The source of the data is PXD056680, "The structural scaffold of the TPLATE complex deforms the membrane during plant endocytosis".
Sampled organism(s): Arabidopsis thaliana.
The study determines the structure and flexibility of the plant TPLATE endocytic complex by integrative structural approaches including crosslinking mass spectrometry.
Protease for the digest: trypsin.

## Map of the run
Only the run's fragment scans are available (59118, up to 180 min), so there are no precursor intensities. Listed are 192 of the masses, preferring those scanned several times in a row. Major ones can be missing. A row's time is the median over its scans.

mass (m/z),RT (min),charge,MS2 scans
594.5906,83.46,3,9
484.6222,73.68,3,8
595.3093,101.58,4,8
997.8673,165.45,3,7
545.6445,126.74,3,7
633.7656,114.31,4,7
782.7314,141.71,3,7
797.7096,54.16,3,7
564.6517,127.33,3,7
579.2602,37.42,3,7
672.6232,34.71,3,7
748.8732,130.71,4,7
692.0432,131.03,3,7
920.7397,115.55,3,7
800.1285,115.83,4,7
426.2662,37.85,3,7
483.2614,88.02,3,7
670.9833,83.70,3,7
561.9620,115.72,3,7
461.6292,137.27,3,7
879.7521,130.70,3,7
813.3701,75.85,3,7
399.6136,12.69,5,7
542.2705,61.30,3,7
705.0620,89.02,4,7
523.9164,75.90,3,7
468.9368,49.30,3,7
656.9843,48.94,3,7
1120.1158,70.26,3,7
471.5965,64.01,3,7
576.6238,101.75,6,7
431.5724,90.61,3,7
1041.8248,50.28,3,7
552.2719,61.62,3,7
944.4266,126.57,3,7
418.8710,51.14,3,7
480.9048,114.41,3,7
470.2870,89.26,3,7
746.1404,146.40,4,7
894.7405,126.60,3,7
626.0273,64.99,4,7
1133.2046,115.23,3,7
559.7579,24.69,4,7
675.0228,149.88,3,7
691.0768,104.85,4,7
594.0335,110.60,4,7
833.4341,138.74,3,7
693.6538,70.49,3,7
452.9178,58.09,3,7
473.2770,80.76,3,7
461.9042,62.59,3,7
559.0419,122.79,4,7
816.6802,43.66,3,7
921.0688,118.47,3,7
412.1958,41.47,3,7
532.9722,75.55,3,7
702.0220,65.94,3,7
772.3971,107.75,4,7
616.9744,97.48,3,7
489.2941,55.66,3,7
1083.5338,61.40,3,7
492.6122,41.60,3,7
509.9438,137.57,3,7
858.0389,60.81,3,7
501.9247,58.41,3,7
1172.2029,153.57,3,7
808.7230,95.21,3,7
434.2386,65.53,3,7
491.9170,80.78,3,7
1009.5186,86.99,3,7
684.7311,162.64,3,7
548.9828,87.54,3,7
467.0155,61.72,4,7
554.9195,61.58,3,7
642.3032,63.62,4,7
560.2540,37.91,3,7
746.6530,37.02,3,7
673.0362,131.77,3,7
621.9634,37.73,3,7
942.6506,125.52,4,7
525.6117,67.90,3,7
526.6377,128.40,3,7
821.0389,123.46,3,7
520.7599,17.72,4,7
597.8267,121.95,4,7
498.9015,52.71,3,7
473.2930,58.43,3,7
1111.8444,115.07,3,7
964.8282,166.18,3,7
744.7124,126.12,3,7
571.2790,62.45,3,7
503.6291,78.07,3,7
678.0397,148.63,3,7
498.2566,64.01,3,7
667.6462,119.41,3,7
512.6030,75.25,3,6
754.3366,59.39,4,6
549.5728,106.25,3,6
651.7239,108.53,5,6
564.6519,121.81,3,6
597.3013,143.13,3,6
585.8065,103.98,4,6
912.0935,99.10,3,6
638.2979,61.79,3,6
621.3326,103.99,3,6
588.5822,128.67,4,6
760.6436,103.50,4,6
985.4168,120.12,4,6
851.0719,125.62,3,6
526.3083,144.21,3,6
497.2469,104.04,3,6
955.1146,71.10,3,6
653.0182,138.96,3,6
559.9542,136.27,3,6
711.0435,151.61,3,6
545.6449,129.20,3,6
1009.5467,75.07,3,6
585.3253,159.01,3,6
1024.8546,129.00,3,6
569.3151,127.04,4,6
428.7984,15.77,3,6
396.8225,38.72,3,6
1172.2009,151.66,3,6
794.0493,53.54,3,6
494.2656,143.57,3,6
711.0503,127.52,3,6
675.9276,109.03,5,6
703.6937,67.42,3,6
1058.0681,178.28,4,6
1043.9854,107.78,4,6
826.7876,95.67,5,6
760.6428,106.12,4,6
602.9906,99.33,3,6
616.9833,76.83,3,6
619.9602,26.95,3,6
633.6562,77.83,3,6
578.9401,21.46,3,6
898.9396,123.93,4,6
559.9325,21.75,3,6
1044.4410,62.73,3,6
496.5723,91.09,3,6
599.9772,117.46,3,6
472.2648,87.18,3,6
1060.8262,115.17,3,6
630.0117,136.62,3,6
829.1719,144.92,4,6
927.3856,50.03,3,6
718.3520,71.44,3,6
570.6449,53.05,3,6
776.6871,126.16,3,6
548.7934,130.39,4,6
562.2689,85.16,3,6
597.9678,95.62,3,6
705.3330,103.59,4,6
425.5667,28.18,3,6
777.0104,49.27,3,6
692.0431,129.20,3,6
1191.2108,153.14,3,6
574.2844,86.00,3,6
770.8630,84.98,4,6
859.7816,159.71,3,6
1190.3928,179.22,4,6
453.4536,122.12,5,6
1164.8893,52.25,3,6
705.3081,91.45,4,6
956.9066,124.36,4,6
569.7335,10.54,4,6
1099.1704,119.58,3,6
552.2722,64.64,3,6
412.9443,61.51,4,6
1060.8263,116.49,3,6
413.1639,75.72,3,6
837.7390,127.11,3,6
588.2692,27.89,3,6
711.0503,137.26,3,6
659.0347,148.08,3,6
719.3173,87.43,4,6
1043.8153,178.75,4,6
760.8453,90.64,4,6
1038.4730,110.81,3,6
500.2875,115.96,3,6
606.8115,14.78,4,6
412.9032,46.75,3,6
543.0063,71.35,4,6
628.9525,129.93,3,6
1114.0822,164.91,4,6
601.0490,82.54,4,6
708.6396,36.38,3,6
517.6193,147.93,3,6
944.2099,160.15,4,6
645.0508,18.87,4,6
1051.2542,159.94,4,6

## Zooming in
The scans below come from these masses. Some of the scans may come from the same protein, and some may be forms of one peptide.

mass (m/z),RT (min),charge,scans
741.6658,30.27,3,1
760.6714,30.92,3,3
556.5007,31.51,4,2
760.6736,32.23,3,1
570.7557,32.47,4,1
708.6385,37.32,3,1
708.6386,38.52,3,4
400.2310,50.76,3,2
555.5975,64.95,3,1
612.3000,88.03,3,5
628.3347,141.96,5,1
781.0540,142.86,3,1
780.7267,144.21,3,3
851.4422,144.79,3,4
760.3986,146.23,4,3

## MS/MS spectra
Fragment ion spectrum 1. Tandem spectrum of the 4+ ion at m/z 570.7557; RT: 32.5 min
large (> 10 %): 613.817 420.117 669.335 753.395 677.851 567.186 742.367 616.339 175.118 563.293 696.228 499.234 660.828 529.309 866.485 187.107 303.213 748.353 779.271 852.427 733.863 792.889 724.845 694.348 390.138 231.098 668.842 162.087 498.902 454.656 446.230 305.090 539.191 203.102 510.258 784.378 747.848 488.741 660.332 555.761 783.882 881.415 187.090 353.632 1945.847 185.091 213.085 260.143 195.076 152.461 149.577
Assignments: y1 = 175.118, y2 = 303.213, y4 = 529.309, y5 = 616.339, y6 = 753.395, y7 = 866.485, y9 2+ = 563.293, y10 2+ = 613.817, y11 2+ = 677.851, y12 2+ = 742.367, y13 2+ = 792.889, b2 = 305.090, b3 = 420.117, b4 = 567.186, b5 = 696.228, y11-H2O 2+ = 668.842, y11-NH3 2+ = 669.335, y13-H2O 2+ = 783.882, y13-NH3 2+ = 784.378, b6-H2O = 779.271, a4 = 539.191, internal-SP = 185.091, internal-ET-CO = 203.102, internal-ET-H2O = 213.085, internal-ET = 231.098
Rank 1: (cam)-SC(cam)DFETEQTC(cam)VLHSPEKR
Posterior probability: 90%
From: Transducin/WD40 repeat-like superfamily protein (AN1_LOCUS15418, A0A654FHP1)

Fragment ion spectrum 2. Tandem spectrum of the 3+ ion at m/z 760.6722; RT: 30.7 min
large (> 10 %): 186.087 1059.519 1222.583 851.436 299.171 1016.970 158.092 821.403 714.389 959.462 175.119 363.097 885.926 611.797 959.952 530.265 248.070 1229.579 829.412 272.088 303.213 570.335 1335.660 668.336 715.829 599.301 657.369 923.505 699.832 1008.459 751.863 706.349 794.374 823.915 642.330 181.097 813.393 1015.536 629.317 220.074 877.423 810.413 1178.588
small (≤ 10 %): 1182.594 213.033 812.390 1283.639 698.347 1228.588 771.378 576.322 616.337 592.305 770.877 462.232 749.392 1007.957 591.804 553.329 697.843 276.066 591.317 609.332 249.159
The same neutral mass as scan 1, at another charge, but 2 min earlier. A modification may sit on another residue here, which would move the fragments between the two sites. Recurring here: that scan's y1, y2 and y5.
Assignments: y1 = 175.119, y2 = 303.213, y5 = 616.337, y6 = 810.413, y7 = 923.505, y9 = 1182.594, y9 2+ = 591.804, y10 = 1283.639, y10 2+ = 642.330, y12 2+ = 770.877, y13 2+ = 821.403, y14 2+ = 885.926, y15 2+ = 959.462, y16 2+ = 1016.970, b2 = 248.070, b3 = 363.097, y1-NH3 = 158.092, y11-NH3 2+ = 697.843, y13-H2O 2+ = 812.390, y16-H2O 2+ = 1007.957, y16-NH3 2+ = 1008.459, a2 = 220.074, y9 2+ 13C = 592.305, y11-NH3 2+ 13C = 698.347, y12 2+ 13C = 771.378
Rank 1: SC(cam)DFETEQTC(cam)VLH(cam)SPEKR
Posterior probability: 90%
From: Transducin/WD40 repeat-like superfamily protein (AN1_LOCUS15418, A0A654FHP1)

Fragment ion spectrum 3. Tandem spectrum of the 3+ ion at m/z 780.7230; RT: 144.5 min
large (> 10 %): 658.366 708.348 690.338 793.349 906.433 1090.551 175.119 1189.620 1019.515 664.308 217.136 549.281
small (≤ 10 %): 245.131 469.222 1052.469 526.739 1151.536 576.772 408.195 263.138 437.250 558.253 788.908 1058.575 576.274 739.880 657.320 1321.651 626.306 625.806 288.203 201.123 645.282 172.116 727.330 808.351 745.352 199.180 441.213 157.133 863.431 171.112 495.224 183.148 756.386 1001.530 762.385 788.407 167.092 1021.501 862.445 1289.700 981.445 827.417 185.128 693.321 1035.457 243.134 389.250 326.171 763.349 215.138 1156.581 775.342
Assignments: y1 = 175.119, y2 = 288.203, y3 = 389.250, y4 = 549.281, y5 = 664.308, y6 = 793.349, y7 = 906.433, y8 = 1019.515, y9 = 1090.551, y10 = 1189.620, b2 = 245.131, b3 = 408.195, b4 = 495.224, b6 = 693.321, b10 = 1052.469, b11 = 1151.536, b13 = 1321.651, y6-H2O = 775.342, a2 = 217.136, internal-PTSSNA = 558.253
Rank 1: MLYSPTSSNAVVAILEDC(cam)TIR
Posterior probability: 99%
From: Transducin/WD40 repeat-like superfamily protein (AN1_LOCUS15418, A0A654FHP1)

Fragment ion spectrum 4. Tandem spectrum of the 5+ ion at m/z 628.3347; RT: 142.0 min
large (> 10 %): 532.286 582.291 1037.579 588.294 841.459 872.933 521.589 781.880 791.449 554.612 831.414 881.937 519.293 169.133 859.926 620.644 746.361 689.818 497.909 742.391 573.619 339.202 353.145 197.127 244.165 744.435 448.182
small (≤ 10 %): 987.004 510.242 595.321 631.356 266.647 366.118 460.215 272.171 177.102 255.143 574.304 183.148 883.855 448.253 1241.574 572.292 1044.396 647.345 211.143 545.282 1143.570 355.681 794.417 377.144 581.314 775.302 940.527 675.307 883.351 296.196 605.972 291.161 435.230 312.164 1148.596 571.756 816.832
Assignments: y2 = 244.165, y4 = 448.253, y5 = 595.321, y6 = 742.391, y7 = 841.459, y8 = 940.527, y9 = 1037.579, y9 2+ = 519.293, b4 = 510.242, b5 2+ = 312.164, b6 2+ = 355.681, b10 2+ = 571.756, b11 = 1241.574, b12 2+ = 689.818, b12 3+ = 460.215, b13 2+ = 746.361, b13 3+ = 497.909, b14 2+ = 781.880, b14 3+ = 521.589, b15 2+ = 831.414, b15 3+ = 554.612, b16 2+ = 881.937, b16 3+ = 588.294, b17 3+ = 620.644, b18 2+ = 987.004, y11-NH3 2+ = 631.356, b16-H2O 2+ = 872.933, internal-PV-CO = 169.133, internal-PL-CO = 183.148, internal-PV = 197.127, internal-PL = 211.143, internal-PVV = 296.196, internal-PLQ = 339.202
Rank 1: RSEHISSDTEVHLAVTPLQPVVFFGFPK
Posterior probability: 99%
From: Transducin/WD40 repeat-like superfamily protein (AN1_LOCUS15418, A0A654FHP1)

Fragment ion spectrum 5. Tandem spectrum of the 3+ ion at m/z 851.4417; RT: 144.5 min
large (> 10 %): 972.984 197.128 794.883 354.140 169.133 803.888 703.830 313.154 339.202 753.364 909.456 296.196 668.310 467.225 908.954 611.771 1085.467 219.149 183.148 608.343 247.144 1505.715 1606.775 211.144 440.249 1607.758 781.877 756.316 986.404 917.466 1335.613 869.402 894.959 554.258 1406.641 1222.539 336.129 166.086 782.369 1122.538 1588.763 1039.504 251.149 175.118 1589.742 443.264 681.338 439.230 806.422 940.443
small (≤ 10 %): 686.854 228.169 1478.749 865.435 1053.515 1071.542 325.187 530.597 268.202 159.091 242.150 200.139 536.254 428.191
Assignments: y1 = 166.086, y2 = 313.154, y5 = 608.343, b3 = 354.140, b4 = 467.225, b5 = 554.258, b7 = 756.316, b9 = 986.404, b10 = 1085.467, b11 = 1222.539, b11 2+ = 611.771, b12 = 1335.613, b12 2+ = 668.310, b13 = 1406.641, b13 2+ = 703.830, b14 = 1505.715, b14 2+ = 753.364, b15 = 1606.775, b15 2+ = 803.888, b17 2+ = 908.954, b18 2+ = 972.984, b3-H2O = 336.129, b15-H2O = 1588.763, b15-H2O 2+ = 794.883, a4 = 439.230, internal-PV-CO = 169.133, internal-PL-CO = 183.148, internal-PV = 197.128, internal-PL = 211.144, internal-VF-CO = 219.149, internal-LQ = 242.150, internal-VF = 247.144, internal-HI = 251.149, internal-PVV = 296.196, internal-QPV = 325.187, internal-PLQ = 339.202, internal-TPLQ = 440.249, internal-PVVF = 443.264, b17 2+ 13C = 909.456
Rank 1: SEHISSDTEVHLAVTPLQPVVFF
Posterior probability: 99%
From: Transducin/WD40 repeat-like superfamily protein (AN1_LOCUS15418, A0A654FHP1)

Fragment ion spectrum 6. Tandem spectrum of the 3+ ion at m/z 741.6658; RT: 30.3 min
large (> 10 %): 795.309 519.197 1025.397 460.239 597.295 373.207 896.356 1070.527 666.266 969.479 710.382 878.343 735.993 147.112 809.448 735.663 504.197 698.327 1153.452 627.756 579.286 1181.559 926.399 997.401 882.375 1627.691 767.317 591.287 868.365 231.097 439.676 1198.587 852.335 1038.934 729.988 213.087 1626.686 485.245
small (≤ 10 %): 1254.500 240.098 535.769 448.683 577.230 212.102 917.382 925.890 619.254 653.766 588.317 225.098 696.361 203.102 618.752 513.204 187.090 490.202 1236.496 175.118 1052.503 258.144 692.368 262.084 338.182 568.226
Assignments: y1 = 147.112, y3 = 373.207, y4 = 460.239, y5 = 597.295, y6 = 710.382, y7 = 809.448, y8 = 969.479, y8 2+ = 485.245, y9 = 1070.527, y9 2+ = 535.769, y10 = 1198.587, b4 = 519.197, b5 = 666.266, b6 = 795.309, b7 = 896.356, b7 2+ = 448.683, b8 = 1025.397, b8 2+ = 513.204, b9 = 1153.452, b9 2+ = 577.230, b10 = 1254.500, b10 2+ = 627.756, b13 = 1626.686, b14 2+ = 882.375, b15 2+ = 925.890, b17 2+ = 1038.934, y2-H2O = 258.144, y5-H2O = 579.286, y6-H2O = 692.368, y10-NH3 = 1181.559, y10-NH3 2+ = 591.287, b7-H2O = 878.343, b7-H2O 2+ = 439.676, b8-H2O 2+ = 504.197, b9-H2O 2+ = 568.226, b10-H2O = 1236.496, b10-H2O 2+ = 618.752, b15-NH3 2+ = 917.382, a6 = 767.317, a7 = 868.365, a8 = 997.401, precursor-H2O 3+ = 735.663, precursor-NH3 3+ = 735.993, internal-ET-CO = 203.102, internal-ET-H2O = 213.087, internal-HS = 225.098, internal-ET = 231.097, internal-TC(cam) = 262.084, internal-LHS = 338.182, b10-H2O 2+ 13C = 619.254, b15 2+ 13C = 926.399, b13 13C = 1627.691
Rank 1: RSC(cam)DFETEQTC(cam)VLHSPEK
Posterior probability: 99%
From: Transducin/WD40 repeat-like superfamily protein (AN1_LOCUS15418, A0A654FHP1)

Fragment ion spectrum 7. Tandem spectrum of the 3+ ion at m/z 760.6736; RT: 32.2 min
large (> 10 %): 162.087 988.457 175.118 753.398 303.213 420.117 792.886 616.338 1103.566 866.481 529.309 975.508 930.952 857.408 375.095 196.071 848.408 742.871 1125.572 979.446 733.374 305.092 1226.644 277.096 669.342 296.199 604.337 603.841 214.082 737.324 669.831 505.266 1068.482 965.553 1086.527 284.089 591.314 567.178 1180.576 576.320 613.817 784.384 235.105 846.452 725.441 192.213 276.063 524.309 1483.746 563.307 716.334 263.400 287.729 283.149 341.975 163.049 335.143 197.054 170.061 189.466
The same precursor as scan 2, but 2 min later. A modification may sit on another residue here, which would move the fragments between the two sites. Recurring here: that scan's y1, y2 and y5.
Assignments: y1 = 175.118, y2 = 303.213, y4 = 529.309, y5 = 616.338, y6 = 753.398, y7 = 866.481, y8 = 965.553, y9 = 1125.572, y9 2+ = 563.307, y10 = 1226.644, y10 2+ = 613.817, y12 = 1483.746, y13 2+ = 792.886, y14 2+ = 857.408, y15 2+ = 930.952, y16 2+ = 988.457, y17 2+ = 1068.482, b2 = 305.092, b3 = 420.117, b4 = 567.178, y11-NH3 2+ = 669.342, y12-H2O 2+ = 733.374, y13-NH3 2+ = 784.384, y14-H2O 2+ = 848.408, y16-H2O 2+ = 979.446, a2 = 277.096, internal-C(cam)D = 276.063
Rank 1: (cam)-SC(cam)DFETEQTC(cam)VLHSPEKR
Posterior probability: 85%
Alternatives: something else [15%]
From: Transducin/WD40 repeat-like superfamily protein (AN1_LOCUS15418, A0A654FHP1)

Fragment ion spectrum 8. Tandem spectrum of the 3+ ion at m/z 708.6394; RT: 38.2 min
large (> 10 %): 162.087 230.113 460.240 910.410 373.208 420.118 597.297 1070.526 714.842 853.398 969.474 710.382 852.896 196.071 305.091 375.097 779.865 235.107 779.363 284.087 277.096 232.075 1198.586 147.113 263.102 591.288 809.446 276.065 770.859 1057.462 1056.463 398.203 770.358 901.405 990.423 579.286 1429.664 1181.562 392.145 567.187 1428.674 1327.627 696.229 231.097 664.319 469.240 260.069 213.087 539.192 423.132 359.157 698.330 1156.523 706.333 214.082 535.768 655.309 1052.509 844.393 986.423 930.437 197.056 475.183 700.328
Compared with scan 6, the neutral mass is about 99.08 Da lighter. Recurring here: that scan's y4, y5, y6, y7, y8, y9, y9 2+ and y10. Moved by the same mass: that scan's b4 to 420.118 (b3 here), b5 to 567.187 (b4 here), b6 to 696.229 (b5 here).
Assignments: y1 = 147.113, y3 = 373.208, y4 = 460.240, y5 = 597.297, y6 = 710.382, y7 = 809.446, y8 = 969.474, y9 = 1070.526, y9 2+ = 535.768, y10 = 1198.586, y11 = 1327.627, y11 2+ = 664.319, y12 = 1428.674, y12 2+ = 714.842, y13 2+ = 779.363, y14 2+ = 852.896, y15 2+ = 910.410, y16 2+ = 990.423, b2 = 305.091, b3 = 420.118, b4 = 567.187, b5 = 696.229, y5-H2O = 579.286, y9-H2O = 1052.509, y10-NH3 = 1181.562, y10-NH3 2+ = 591.288, y11-H2O 2+ = 655.309, y12-NH3 2+ = 706.333, y13-H2O 2+ = 770.358, y15-H2O 2+ = 901.405, a2 = 277.096, a4 = 539.192, internal-ET-H2O = 213.087, internal-QT = 230.113, internal-ET = 231.097, internal-DF-CO = 235.107, internal-DF = 263.102, internal-C(cam)D = 276.065, internal-TEQ = 359.157, internal-DFE = 392.145, internal-C(cam)DF = 423.132, y13-H2O 2+ 13C = 770.859, y13 2+ 13C = 779.865, y14 2+ 13C = 853.398
Rank 1: (cam)-SC(cam)DFETEQTC(cam)VLHSPEK
Posterior probability: 80%
Alternatives: something else [20%]
From: Transducin/WD40 repeat-like superfamily protein (AN1_LOCUS15418, A0A654FHP1), if the peptide is right

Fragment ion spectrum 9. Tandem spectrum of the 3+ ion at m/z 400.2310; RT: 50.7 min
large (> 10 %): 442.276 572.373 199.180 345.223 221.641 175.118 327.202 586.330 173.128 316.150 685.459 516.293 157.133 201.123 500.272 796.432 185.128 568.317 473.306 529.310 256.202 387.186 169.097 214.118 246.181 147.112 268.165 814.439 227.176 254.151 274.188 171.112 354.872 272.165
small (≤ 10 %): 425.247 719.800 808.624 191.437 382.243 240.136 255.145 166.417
Assignments: y1 = 175.118, y2 = 274.188, y3 = 345.223, y4 = 442.276, y4 2+ = 221.641, y5 = 529.310, y6 = 586.330, y8 = 814.439, b2 = 185.128, b5 = 500.272, y4-NH3 = 425.247, y6-H2O = 568.317, y8-H2O = 796.432, b3-H2O = 254.151, a2 = 157.133, internal-PA = 169.097, internal-IG = 171.112, internal-SI-CO = 173.128, internal-SI = 201.123, internal-PAV = 268.165, internal-SID = 316.150, internal-ASID = 387.186
Rank 1: IASIDIGSPAVR
Posterior probability: 99%
From: Transducin/WD40 repeat-like superfamily protein (AN1_LOCUS15418, A0A654FHP1)

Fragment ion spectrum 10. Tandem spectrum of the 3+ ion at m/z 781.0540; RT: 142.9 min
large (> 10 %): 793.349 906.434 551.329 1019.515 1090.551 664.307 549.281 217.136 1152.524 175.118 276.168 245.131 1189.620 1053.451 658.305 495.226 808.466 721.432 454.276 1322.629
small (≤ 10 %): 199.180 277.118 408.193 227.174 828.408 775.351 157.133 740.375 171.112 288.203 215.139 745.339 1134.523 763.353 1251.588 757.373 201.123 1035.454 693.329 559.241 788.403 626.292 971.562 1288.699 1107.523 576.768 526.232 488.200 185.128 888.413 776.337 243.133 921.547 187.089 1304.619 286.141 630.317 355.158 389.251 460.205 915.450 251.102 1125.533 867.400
Against scan 3, the neutral mass is about 0.99 Da heavier. Shared peaks include scan 3's y3, y4, y5, y6, y7, y8, y9 and y10. Shifted by that mass: that scan's b10 to 1053.451, b11 to 1152.524, b13 to 1322.629.
Assignments: y1 = 175.118, y2 = 288.203, y3 = 389.251, y4 = 549.281, y5 = 664.307, y6 = 793.349, y7 = 906.434, y8 = 1019.515, y9 = 1090.551, y10 = 1189.620, y11 = 1288.699, b2 = 245.131, b3 = 408.193, b4 = 495.226, b6 = 693.329, b8 = 867.400, b10 = 1053.451, b11 = 1152.524, b12 = 1251.588, b13 = 1322.629, y7-H2O = 888.413, y17-NH3 2+ = 915.450, b10-H2O = 1035.454, b11-H2O = 1134.523, b13-H2O = 1304.619, a2 = 217.136, internal-AI-CO = 157.133, internal-AV = 171.112, internal-AI = 185.128, internal-IL-CO = 199.180, internal-TI = 215.139, internal-IL = 227.174, internal-LE = 243.133, internal-YS = 251.102, internal-SPT = 286.141, internal-PTSSN(deam) = 488.200
Rank 1: MLYSPTSSN(deam)AVVAILEDC(cam)TIR
Posterior probability: 95%
From: Transducin/WD40 repeat-like superfamily protein (AN1_LOCUS15418, A0A654FHP1)

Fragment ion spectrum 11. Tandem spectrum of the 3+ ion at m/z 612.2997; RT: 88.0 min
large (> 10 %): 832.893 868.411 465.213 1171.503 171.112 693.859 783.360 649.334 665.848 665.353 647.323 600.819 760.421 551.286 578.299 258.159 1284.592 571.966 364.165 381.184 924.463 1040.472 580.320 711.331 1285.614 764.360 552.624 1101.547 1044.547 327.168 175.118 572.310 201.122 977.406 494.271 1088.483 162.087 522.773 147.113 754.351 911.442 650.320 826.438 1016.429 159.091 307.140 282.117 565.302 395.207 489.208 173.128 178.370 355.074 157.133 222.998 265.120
Assignments: y1 = 147.113, y2 = 307.140, y3 = 364.165, y4 = 465.213, y5 = 578.299, y6 = 649.334, y7 = 764.360, y8 = 911.442, y9 = 1040.472, y10 = 1171.503, y11 = 1284.592, y12 2+ = 711.331, y14 2+ = 783.360, y15 2+ = 832.893, y16 2+ = 868.411, b2 = 171.112, b6 = 551.286, b9 = 924.463, internal-GSH = 282.117
Rank 1: VAVGSHIMEFDALTGC(cam)K
Posterior probability: 99%
From: Transducin/WD40 repeat-like superfamily protein (AN1_LOCUS15418, A0A654FHP1)

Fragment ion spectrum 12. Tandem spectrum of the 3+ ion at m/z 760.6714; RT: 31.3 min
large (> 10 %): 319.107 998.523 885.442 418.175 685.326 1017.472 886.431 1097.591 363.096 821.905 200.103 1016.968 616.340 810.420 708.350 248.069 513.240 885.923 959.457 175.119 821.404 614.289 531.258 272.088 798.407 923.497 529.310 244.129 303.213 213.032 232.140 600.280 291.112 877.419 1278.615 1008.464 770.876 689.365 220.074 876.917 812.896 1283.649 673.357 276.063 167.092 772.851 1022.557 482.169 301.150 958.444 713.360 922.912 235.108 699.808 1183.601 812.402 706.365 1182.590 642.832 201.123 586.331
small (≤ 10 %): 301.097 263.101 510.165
Same neutral mass as scan 1, at another charge. A modification may sit on another residue here, which would move the fragments between the two sites. Shared peaks include that scan's y1, y2, y4 and y5.
Assignments: y1 = 175.119, y2 = 303.213, y4 = 529.310, y5 = 616.340, y6 = 810.420, y7 = 923.497, y10 = 1283.649, y11 2+ = 706.365, y12 2+ = 770.876, y13 2+ = 821.404, y14 2+ = 885.923, y15 2+ = 959.457, y16 2+ = 1016.968, b2 = 248.069, b3 = 363.096, b4 = 510.165, y13-H2O 2+ = 812.402, y13-NH3 2+ = 812.896, y14-H2O 2+ = 876.917, y16-NH3 2+ = 1008.464, a2 = 220.074, a4 = 482.169, y13 2+ 13C = 821.905, y14-H2O 2+ 13C = 877.419, y14 2+ 13C = 886.431, y16 2+ 13C = 1017.472
Rank 1: SC(cam)DFETEQTC(cam)VLH(cam)SPEKR
Posterior probability: 70%
Alternatives: something else [30%]
From: Transducin/WD40 repeat-like superfamily protein (AN1_LOCUS15418, A0A654FHP1), if the peptide is right

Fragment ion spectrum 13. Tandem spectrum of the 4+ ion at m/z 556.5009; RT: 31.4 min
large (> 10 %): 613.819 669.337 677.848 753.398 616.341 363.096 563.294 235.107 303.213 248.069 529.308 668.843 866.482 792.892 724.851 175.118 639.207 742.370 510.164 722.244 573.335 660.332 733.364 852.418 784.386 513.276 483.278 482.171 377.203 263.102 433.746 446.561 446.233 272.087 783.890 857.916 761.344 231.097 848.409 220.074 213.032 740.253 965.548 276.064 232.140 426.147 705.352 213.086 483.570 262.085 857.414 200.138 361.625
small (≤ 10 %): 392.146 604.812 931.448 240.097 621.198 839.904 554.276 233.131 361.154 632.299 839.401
Relative to scan 1, this peptide measures about 57.02 Da lighter. The peaks in common include scan 1's y5, y6, y7, y9 2+, y10 2+, y11 2+, y12 2+ and y13 2+. Moved by the same mass: that scan's b2 to 248.069, b3 to 363.096, b4 to 510.164, b5 to 639.207.
Assignments: y1 = 175.118, y2 = 303.213, y4 = 529.308, y5 = 616.341, y6 = 753.398, y6 2+ = 377.203, y7 = 866.482, y7 2+ = 433.746, y8 = 965.548, y8 2+ = 483.278, y9 2+ = 563.294, y10 2+ = 613.819, y11 2+ = 677.848, y12 2+ = 742.370, y13 2+ = 792.892, y14 2+ = 857.414, b2 = 248.069, b3 = 363.096, b4 = 510.164, b5 = 639.207, b6 = 740.253, y10-H2O 2+ = 604.812, y11-H2O 2+ = 668.843, y11-NH3 2+ = 669.337, y12-H2O 2+ = 733.364, y13-H2O 2+ = 783.890, y13-NH3 2+ = 784.386, y14-H2O 2+ = 848.409, b5-H2O = 621.198, b6-H2O = 722.244, a2 = 220.074, a4 = 482.171, internal-ET-H2O = 213.086, internal-ET = 231.097, internal-DF-CO = 235.107, internal-TC(cam) = 262.085, internal-DF = 263.102, internal-C(cam)D = 276.064, internal-TC(cam)V = 361.154, internal-DFE = 392.146, y14 2+ 13C = 857.916
Rank 1: SC(cam)DFETEQTC(cam)VLHSPEKR
Posterior probability: 99%
From: Transducin/WD40 repeat-like superfamily protein (AN1_LOCUS15418, A0A654FHP1)

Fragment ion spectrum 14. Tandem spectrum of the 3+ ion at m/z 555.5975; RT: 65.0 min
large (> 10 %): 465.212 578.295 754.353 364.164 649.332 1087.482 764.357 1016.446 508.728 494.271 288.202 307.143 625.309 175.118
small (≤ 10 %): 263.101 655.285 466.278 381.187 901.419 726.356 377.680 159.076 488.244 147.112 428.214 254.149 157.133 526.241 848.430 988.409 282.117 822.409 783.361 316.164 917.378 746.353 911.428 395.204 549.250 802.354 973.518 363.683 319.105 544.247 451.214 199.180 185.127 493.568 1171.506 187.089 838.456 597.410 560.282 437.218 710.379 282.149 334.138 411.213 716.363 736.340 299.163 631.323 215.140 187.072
Compared with scan 11, this peptide measures about 170.11 Da lighter. Shared peaks include that scan's y3, y4, y5, y6, y7, y8, y10 and y14 2+. Shifted by that mass: scan 11's b6 to 381.187 (b4 here), b9 to 754.353 (b7 here).
Assignments: y1 = 147.112, y2 = 307.143, y3 = 364.164, y4 = 465.212, y5 = 578.295, y6 = 649.332, y7 = 764.357, y8 = 911.428, y10 = 1171.506, y14 2+ = 783.361, b4 = 381.187, b5 = 494.271, b6 = 625.309, b7 = 754.353, b7 2+ = 377.680, b8 = 901.419, b8 2+ = 451.214, b9 = 1016.446, b9 2+ = 508.728, b10 = 1087.482, b10 2+ = 544.247, y5-H2O = 560.282, y6-H2O = 631.323, y6-H2O 2+ = 316.164, y7-H2O = 746.353, b7-H2O = 736.340, a5 = 466.278, a7 = 726.356, internal-AL-CO = 157.133, internal-TG = 159.076, internal-AL = 185.127, internal-DA = 187.072, internal-LT = 215.140, internal-FD = 263.101, internal-GSH = 282.117, internal-TGC(cam) = 319.105, internal-FDA = 334.138, internal-GSHI = 395.204
Rank 1: VGSHIMEFDALTGC(cam)K
Posterior probability: 99%
From: Transducin/WD40 repeat-like superfamily protein (AN1_LOCUS15418, A0A654FHP1)

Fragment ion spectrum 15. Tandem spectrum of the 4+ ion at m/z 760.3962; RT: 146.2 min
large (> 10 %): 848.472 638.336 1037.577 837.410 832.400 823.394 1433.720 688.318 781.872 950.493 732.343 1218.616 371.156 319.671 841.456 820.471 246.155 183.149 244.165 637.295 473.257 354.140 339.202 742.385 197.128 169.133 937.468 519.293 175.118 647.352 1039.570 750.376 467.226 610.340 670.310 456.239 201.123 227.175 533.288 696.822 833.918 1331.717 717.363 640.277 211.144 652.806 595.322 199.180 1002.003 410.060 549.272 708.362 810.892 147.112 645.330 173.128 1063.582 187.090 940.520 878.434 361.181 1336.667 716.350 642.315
Against scan 4, this peptide measures about 99.08 Da lighter. The peaks in common include scan 4's y2, y5, y6, y7, y8, y9 and y9 2+. Moved by the same mass, divided by the ion's charge: that scan's b12 2+ to 640.277 (b11 2+ here), b13 2+ to 696.822 (b12 2+ here), b14 2+ to 732.343 (b13 2+ here), b15 2+ to 781.872 (b14 2+ here), b16 2+ to 832.400 (b15 2+ here).
Assignments: y1 = 147.112, y2 = 244.165, y5 = 595.322, y6 = 742.385, y7 = 841.456, y8 = 940.520, y9 = 1037.577, y9 2+ = 519.293, b3 = 354.140, b4 = 467.226, b11 2+ = 640.277, b12 2+ = 696.822, b13 2+ = 732.343, b14 2+ = 781.872, b15 2+ = 832.400, b17 2+ = 937.468, b15-H2O 2+ = 823.394, internal-PLQ = 339.202, internal-PVVFFG = 647.352
Rank 1: SEHISSDTEVH(cam)LAVTPLQPVVFFGFPK
Posterior probability: 55%
Alternatives: SEHISSDTE(cam)VHLAVTPLQPVVFFGFPK [10%]; SEHISSD(cam)TEVHLAVTPLQPVVFFGFPK [5%]; something else [30%]
From: Transducin/WD40 repeat-like superfamily protein (AN1_LOCUS15418, A0A654FHP1), if the peptide is right

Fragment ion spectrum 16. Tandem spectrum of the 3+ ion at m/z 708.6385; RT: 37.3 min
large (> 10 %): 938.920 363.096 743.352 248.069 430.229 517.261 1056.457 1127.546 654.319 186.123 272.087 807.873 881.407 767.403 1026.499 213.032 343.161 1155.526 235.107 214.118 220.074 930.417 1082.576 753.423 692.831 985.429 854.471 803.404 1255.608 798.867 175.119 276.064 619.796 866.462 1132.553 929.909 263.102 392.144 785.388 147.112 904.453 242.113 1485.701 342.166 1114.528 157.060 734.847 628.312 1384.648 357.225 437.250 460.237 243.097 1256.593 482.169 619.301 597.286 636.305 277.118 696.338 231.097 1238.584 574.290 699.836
Against scan 13, this peptide measures about 99.08 Da lighter. Recurring here: that scan's b2 and b3. Moved by the same mass, divided by the ion's charge: that scan's y4 to 430.229 (y3 here), y5 to 517.261 (y4 here), y6 to 654.319 (y5 here), y7 to 767.403 (y6 here), y11 2+ to 628.312 (y10 2+ here).
Assignments: y1 = 147.112, y3 = 430.229, y4 = 517.261, y5 = 654.319, y6 = 767.403, y8 = 1026.499, y9 = 1127.546, y10 = 1255.608, y10 2+ = 628.312, y11 = 1384.648, y11 2+ = 692.831, y12 = 1485.701, y12 2+ = 743.352, y13 2+ = 807.873, y14 2+ = 881.407, y15 2+ = 938.920, b2 = 248.069, b3 = 363.096, y5-H2O = 636.305, y10-NH3 = 1238.584, y10-H2O 2+ = 619.301, y10-NH3 2+ = 619.796, y13-H2O 2+ = 798.867, y15-H2O 2+ = 929.909, a2 = 220.074, internal-ET = 231.097, internal-DF-CO = 235.107, internal-DF = 263.102, internal-C(cam)D = 276.064, internal-FE = 277.118, internal-DFE = 392.144, internal-VLHS = 437.250, y15-H2O 2+ 13C = 930.417
Rank 1: SC(cam)DFETEQTC(cam)VLHSPE(cam)K
Posterior probability: 70%
Alternatives: something else [30%]
From: Transducin/WD40 repeat-like superfamily protein (AN1_LOCUS15418, A0A654FHP1), if the peptide is right

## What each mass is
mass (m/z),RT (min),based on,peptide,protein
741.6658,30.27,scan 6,RSC(cam)DFETEQTC(cam)VLHSPEK,Transducin/WD40 repeat-like superfamily protein (A0A654FHP1)
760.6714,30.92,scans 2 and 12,SC(cam)DFETEQTC(cam)VLH(cam)SPEKR,Transducin/WD40 repeat-like superfamily protein (A0A654FHP1)
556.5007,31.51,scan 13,SC(cam)DFETEQTC(cam)VLHSPEKR,Transducin/WD40 repeat-like superfamily protein (A0A654FHP1)
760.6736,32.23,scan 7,(cam)-SC(cam)DFETEQTC(cam)VLHSPEKR,Transducin/WD40 repeat-like superfamily protein (A0A654FHP1)
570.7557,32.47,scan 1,(cam)-SC(cam)DFETEQTC(cam)VLHSPEKR,Transducin/WD40 repeat-like superfamily protein (A0A654FHP1)
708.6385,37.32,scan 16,SC(cam)DFETEQTC(cam)VLHSPE(cam)K (uncertain),"Transducin/WD40 repeat-like superfamily protein (A0A654FHP1), if the peptide is right"
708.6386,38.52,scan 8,(cam)-SC(cam)DFETEQTC(cam)VLHSPEK (uncertain),"Transducin/WD40 repeat-like superfamily protein (A0A654FHP1), if the peptide is right"
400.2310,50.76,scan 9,IASIDIGSPAVR,Transducin/WD40 repeat-like superfamily protein (A0A654FHP1)
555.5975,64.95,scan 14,VGSHIMEFDALTGC(cam)K,Transducin/WD40 repeat-like superfamily protein (A0A654FHP1)
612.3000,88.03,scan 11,VAVGSHIMEFDALTGC(cam)K,Transducin/WD40 repeat-like superfamily protein (A0A654FHP1)
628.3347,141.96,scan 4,RSEHISSDTEVHLAVTPLQPVVFFGFPK,Transducin/WD40 repeat-like superfamily protein (A0A654FHP1)
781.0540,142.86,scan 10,MLYSPTSSN(deam)AVVAILEDC(cam)TIR,Transducin/WD40 repeat-like superfamily protein (A0A654FHP1)
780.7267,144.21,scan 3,MLYSPTSSNAVVAILEDC(cam)TIR,Transducin/WD40 repeat-like superfamily protein (A0A654FHP1)
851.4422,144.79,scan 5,SEHISSDTEVHLAVTPLQPVVFF,Transducin/WD40 repeat-like superfamily protein (A0A654FHP1)
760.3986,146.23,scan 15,SEHISSDTEVH(cam)LAVTPLQPVVFFGFPK (uncertain),"Transducin/WD40 repeat-like superfamily protein (A0A654FHP1), if the peptide is right"

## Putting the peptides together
- Scans 1, 2, 3, 4, 5, 6, 7, 9, 10, 11, 13 and 14: 8 peptides of Transducin/WD40 repeat-like superfamily protein (AN1_LOCUS15418, A0A654FHP1). These scans cover residues 38-132 of its 1584 residues. Scans 8, 12, 15 and 16 may belong here too.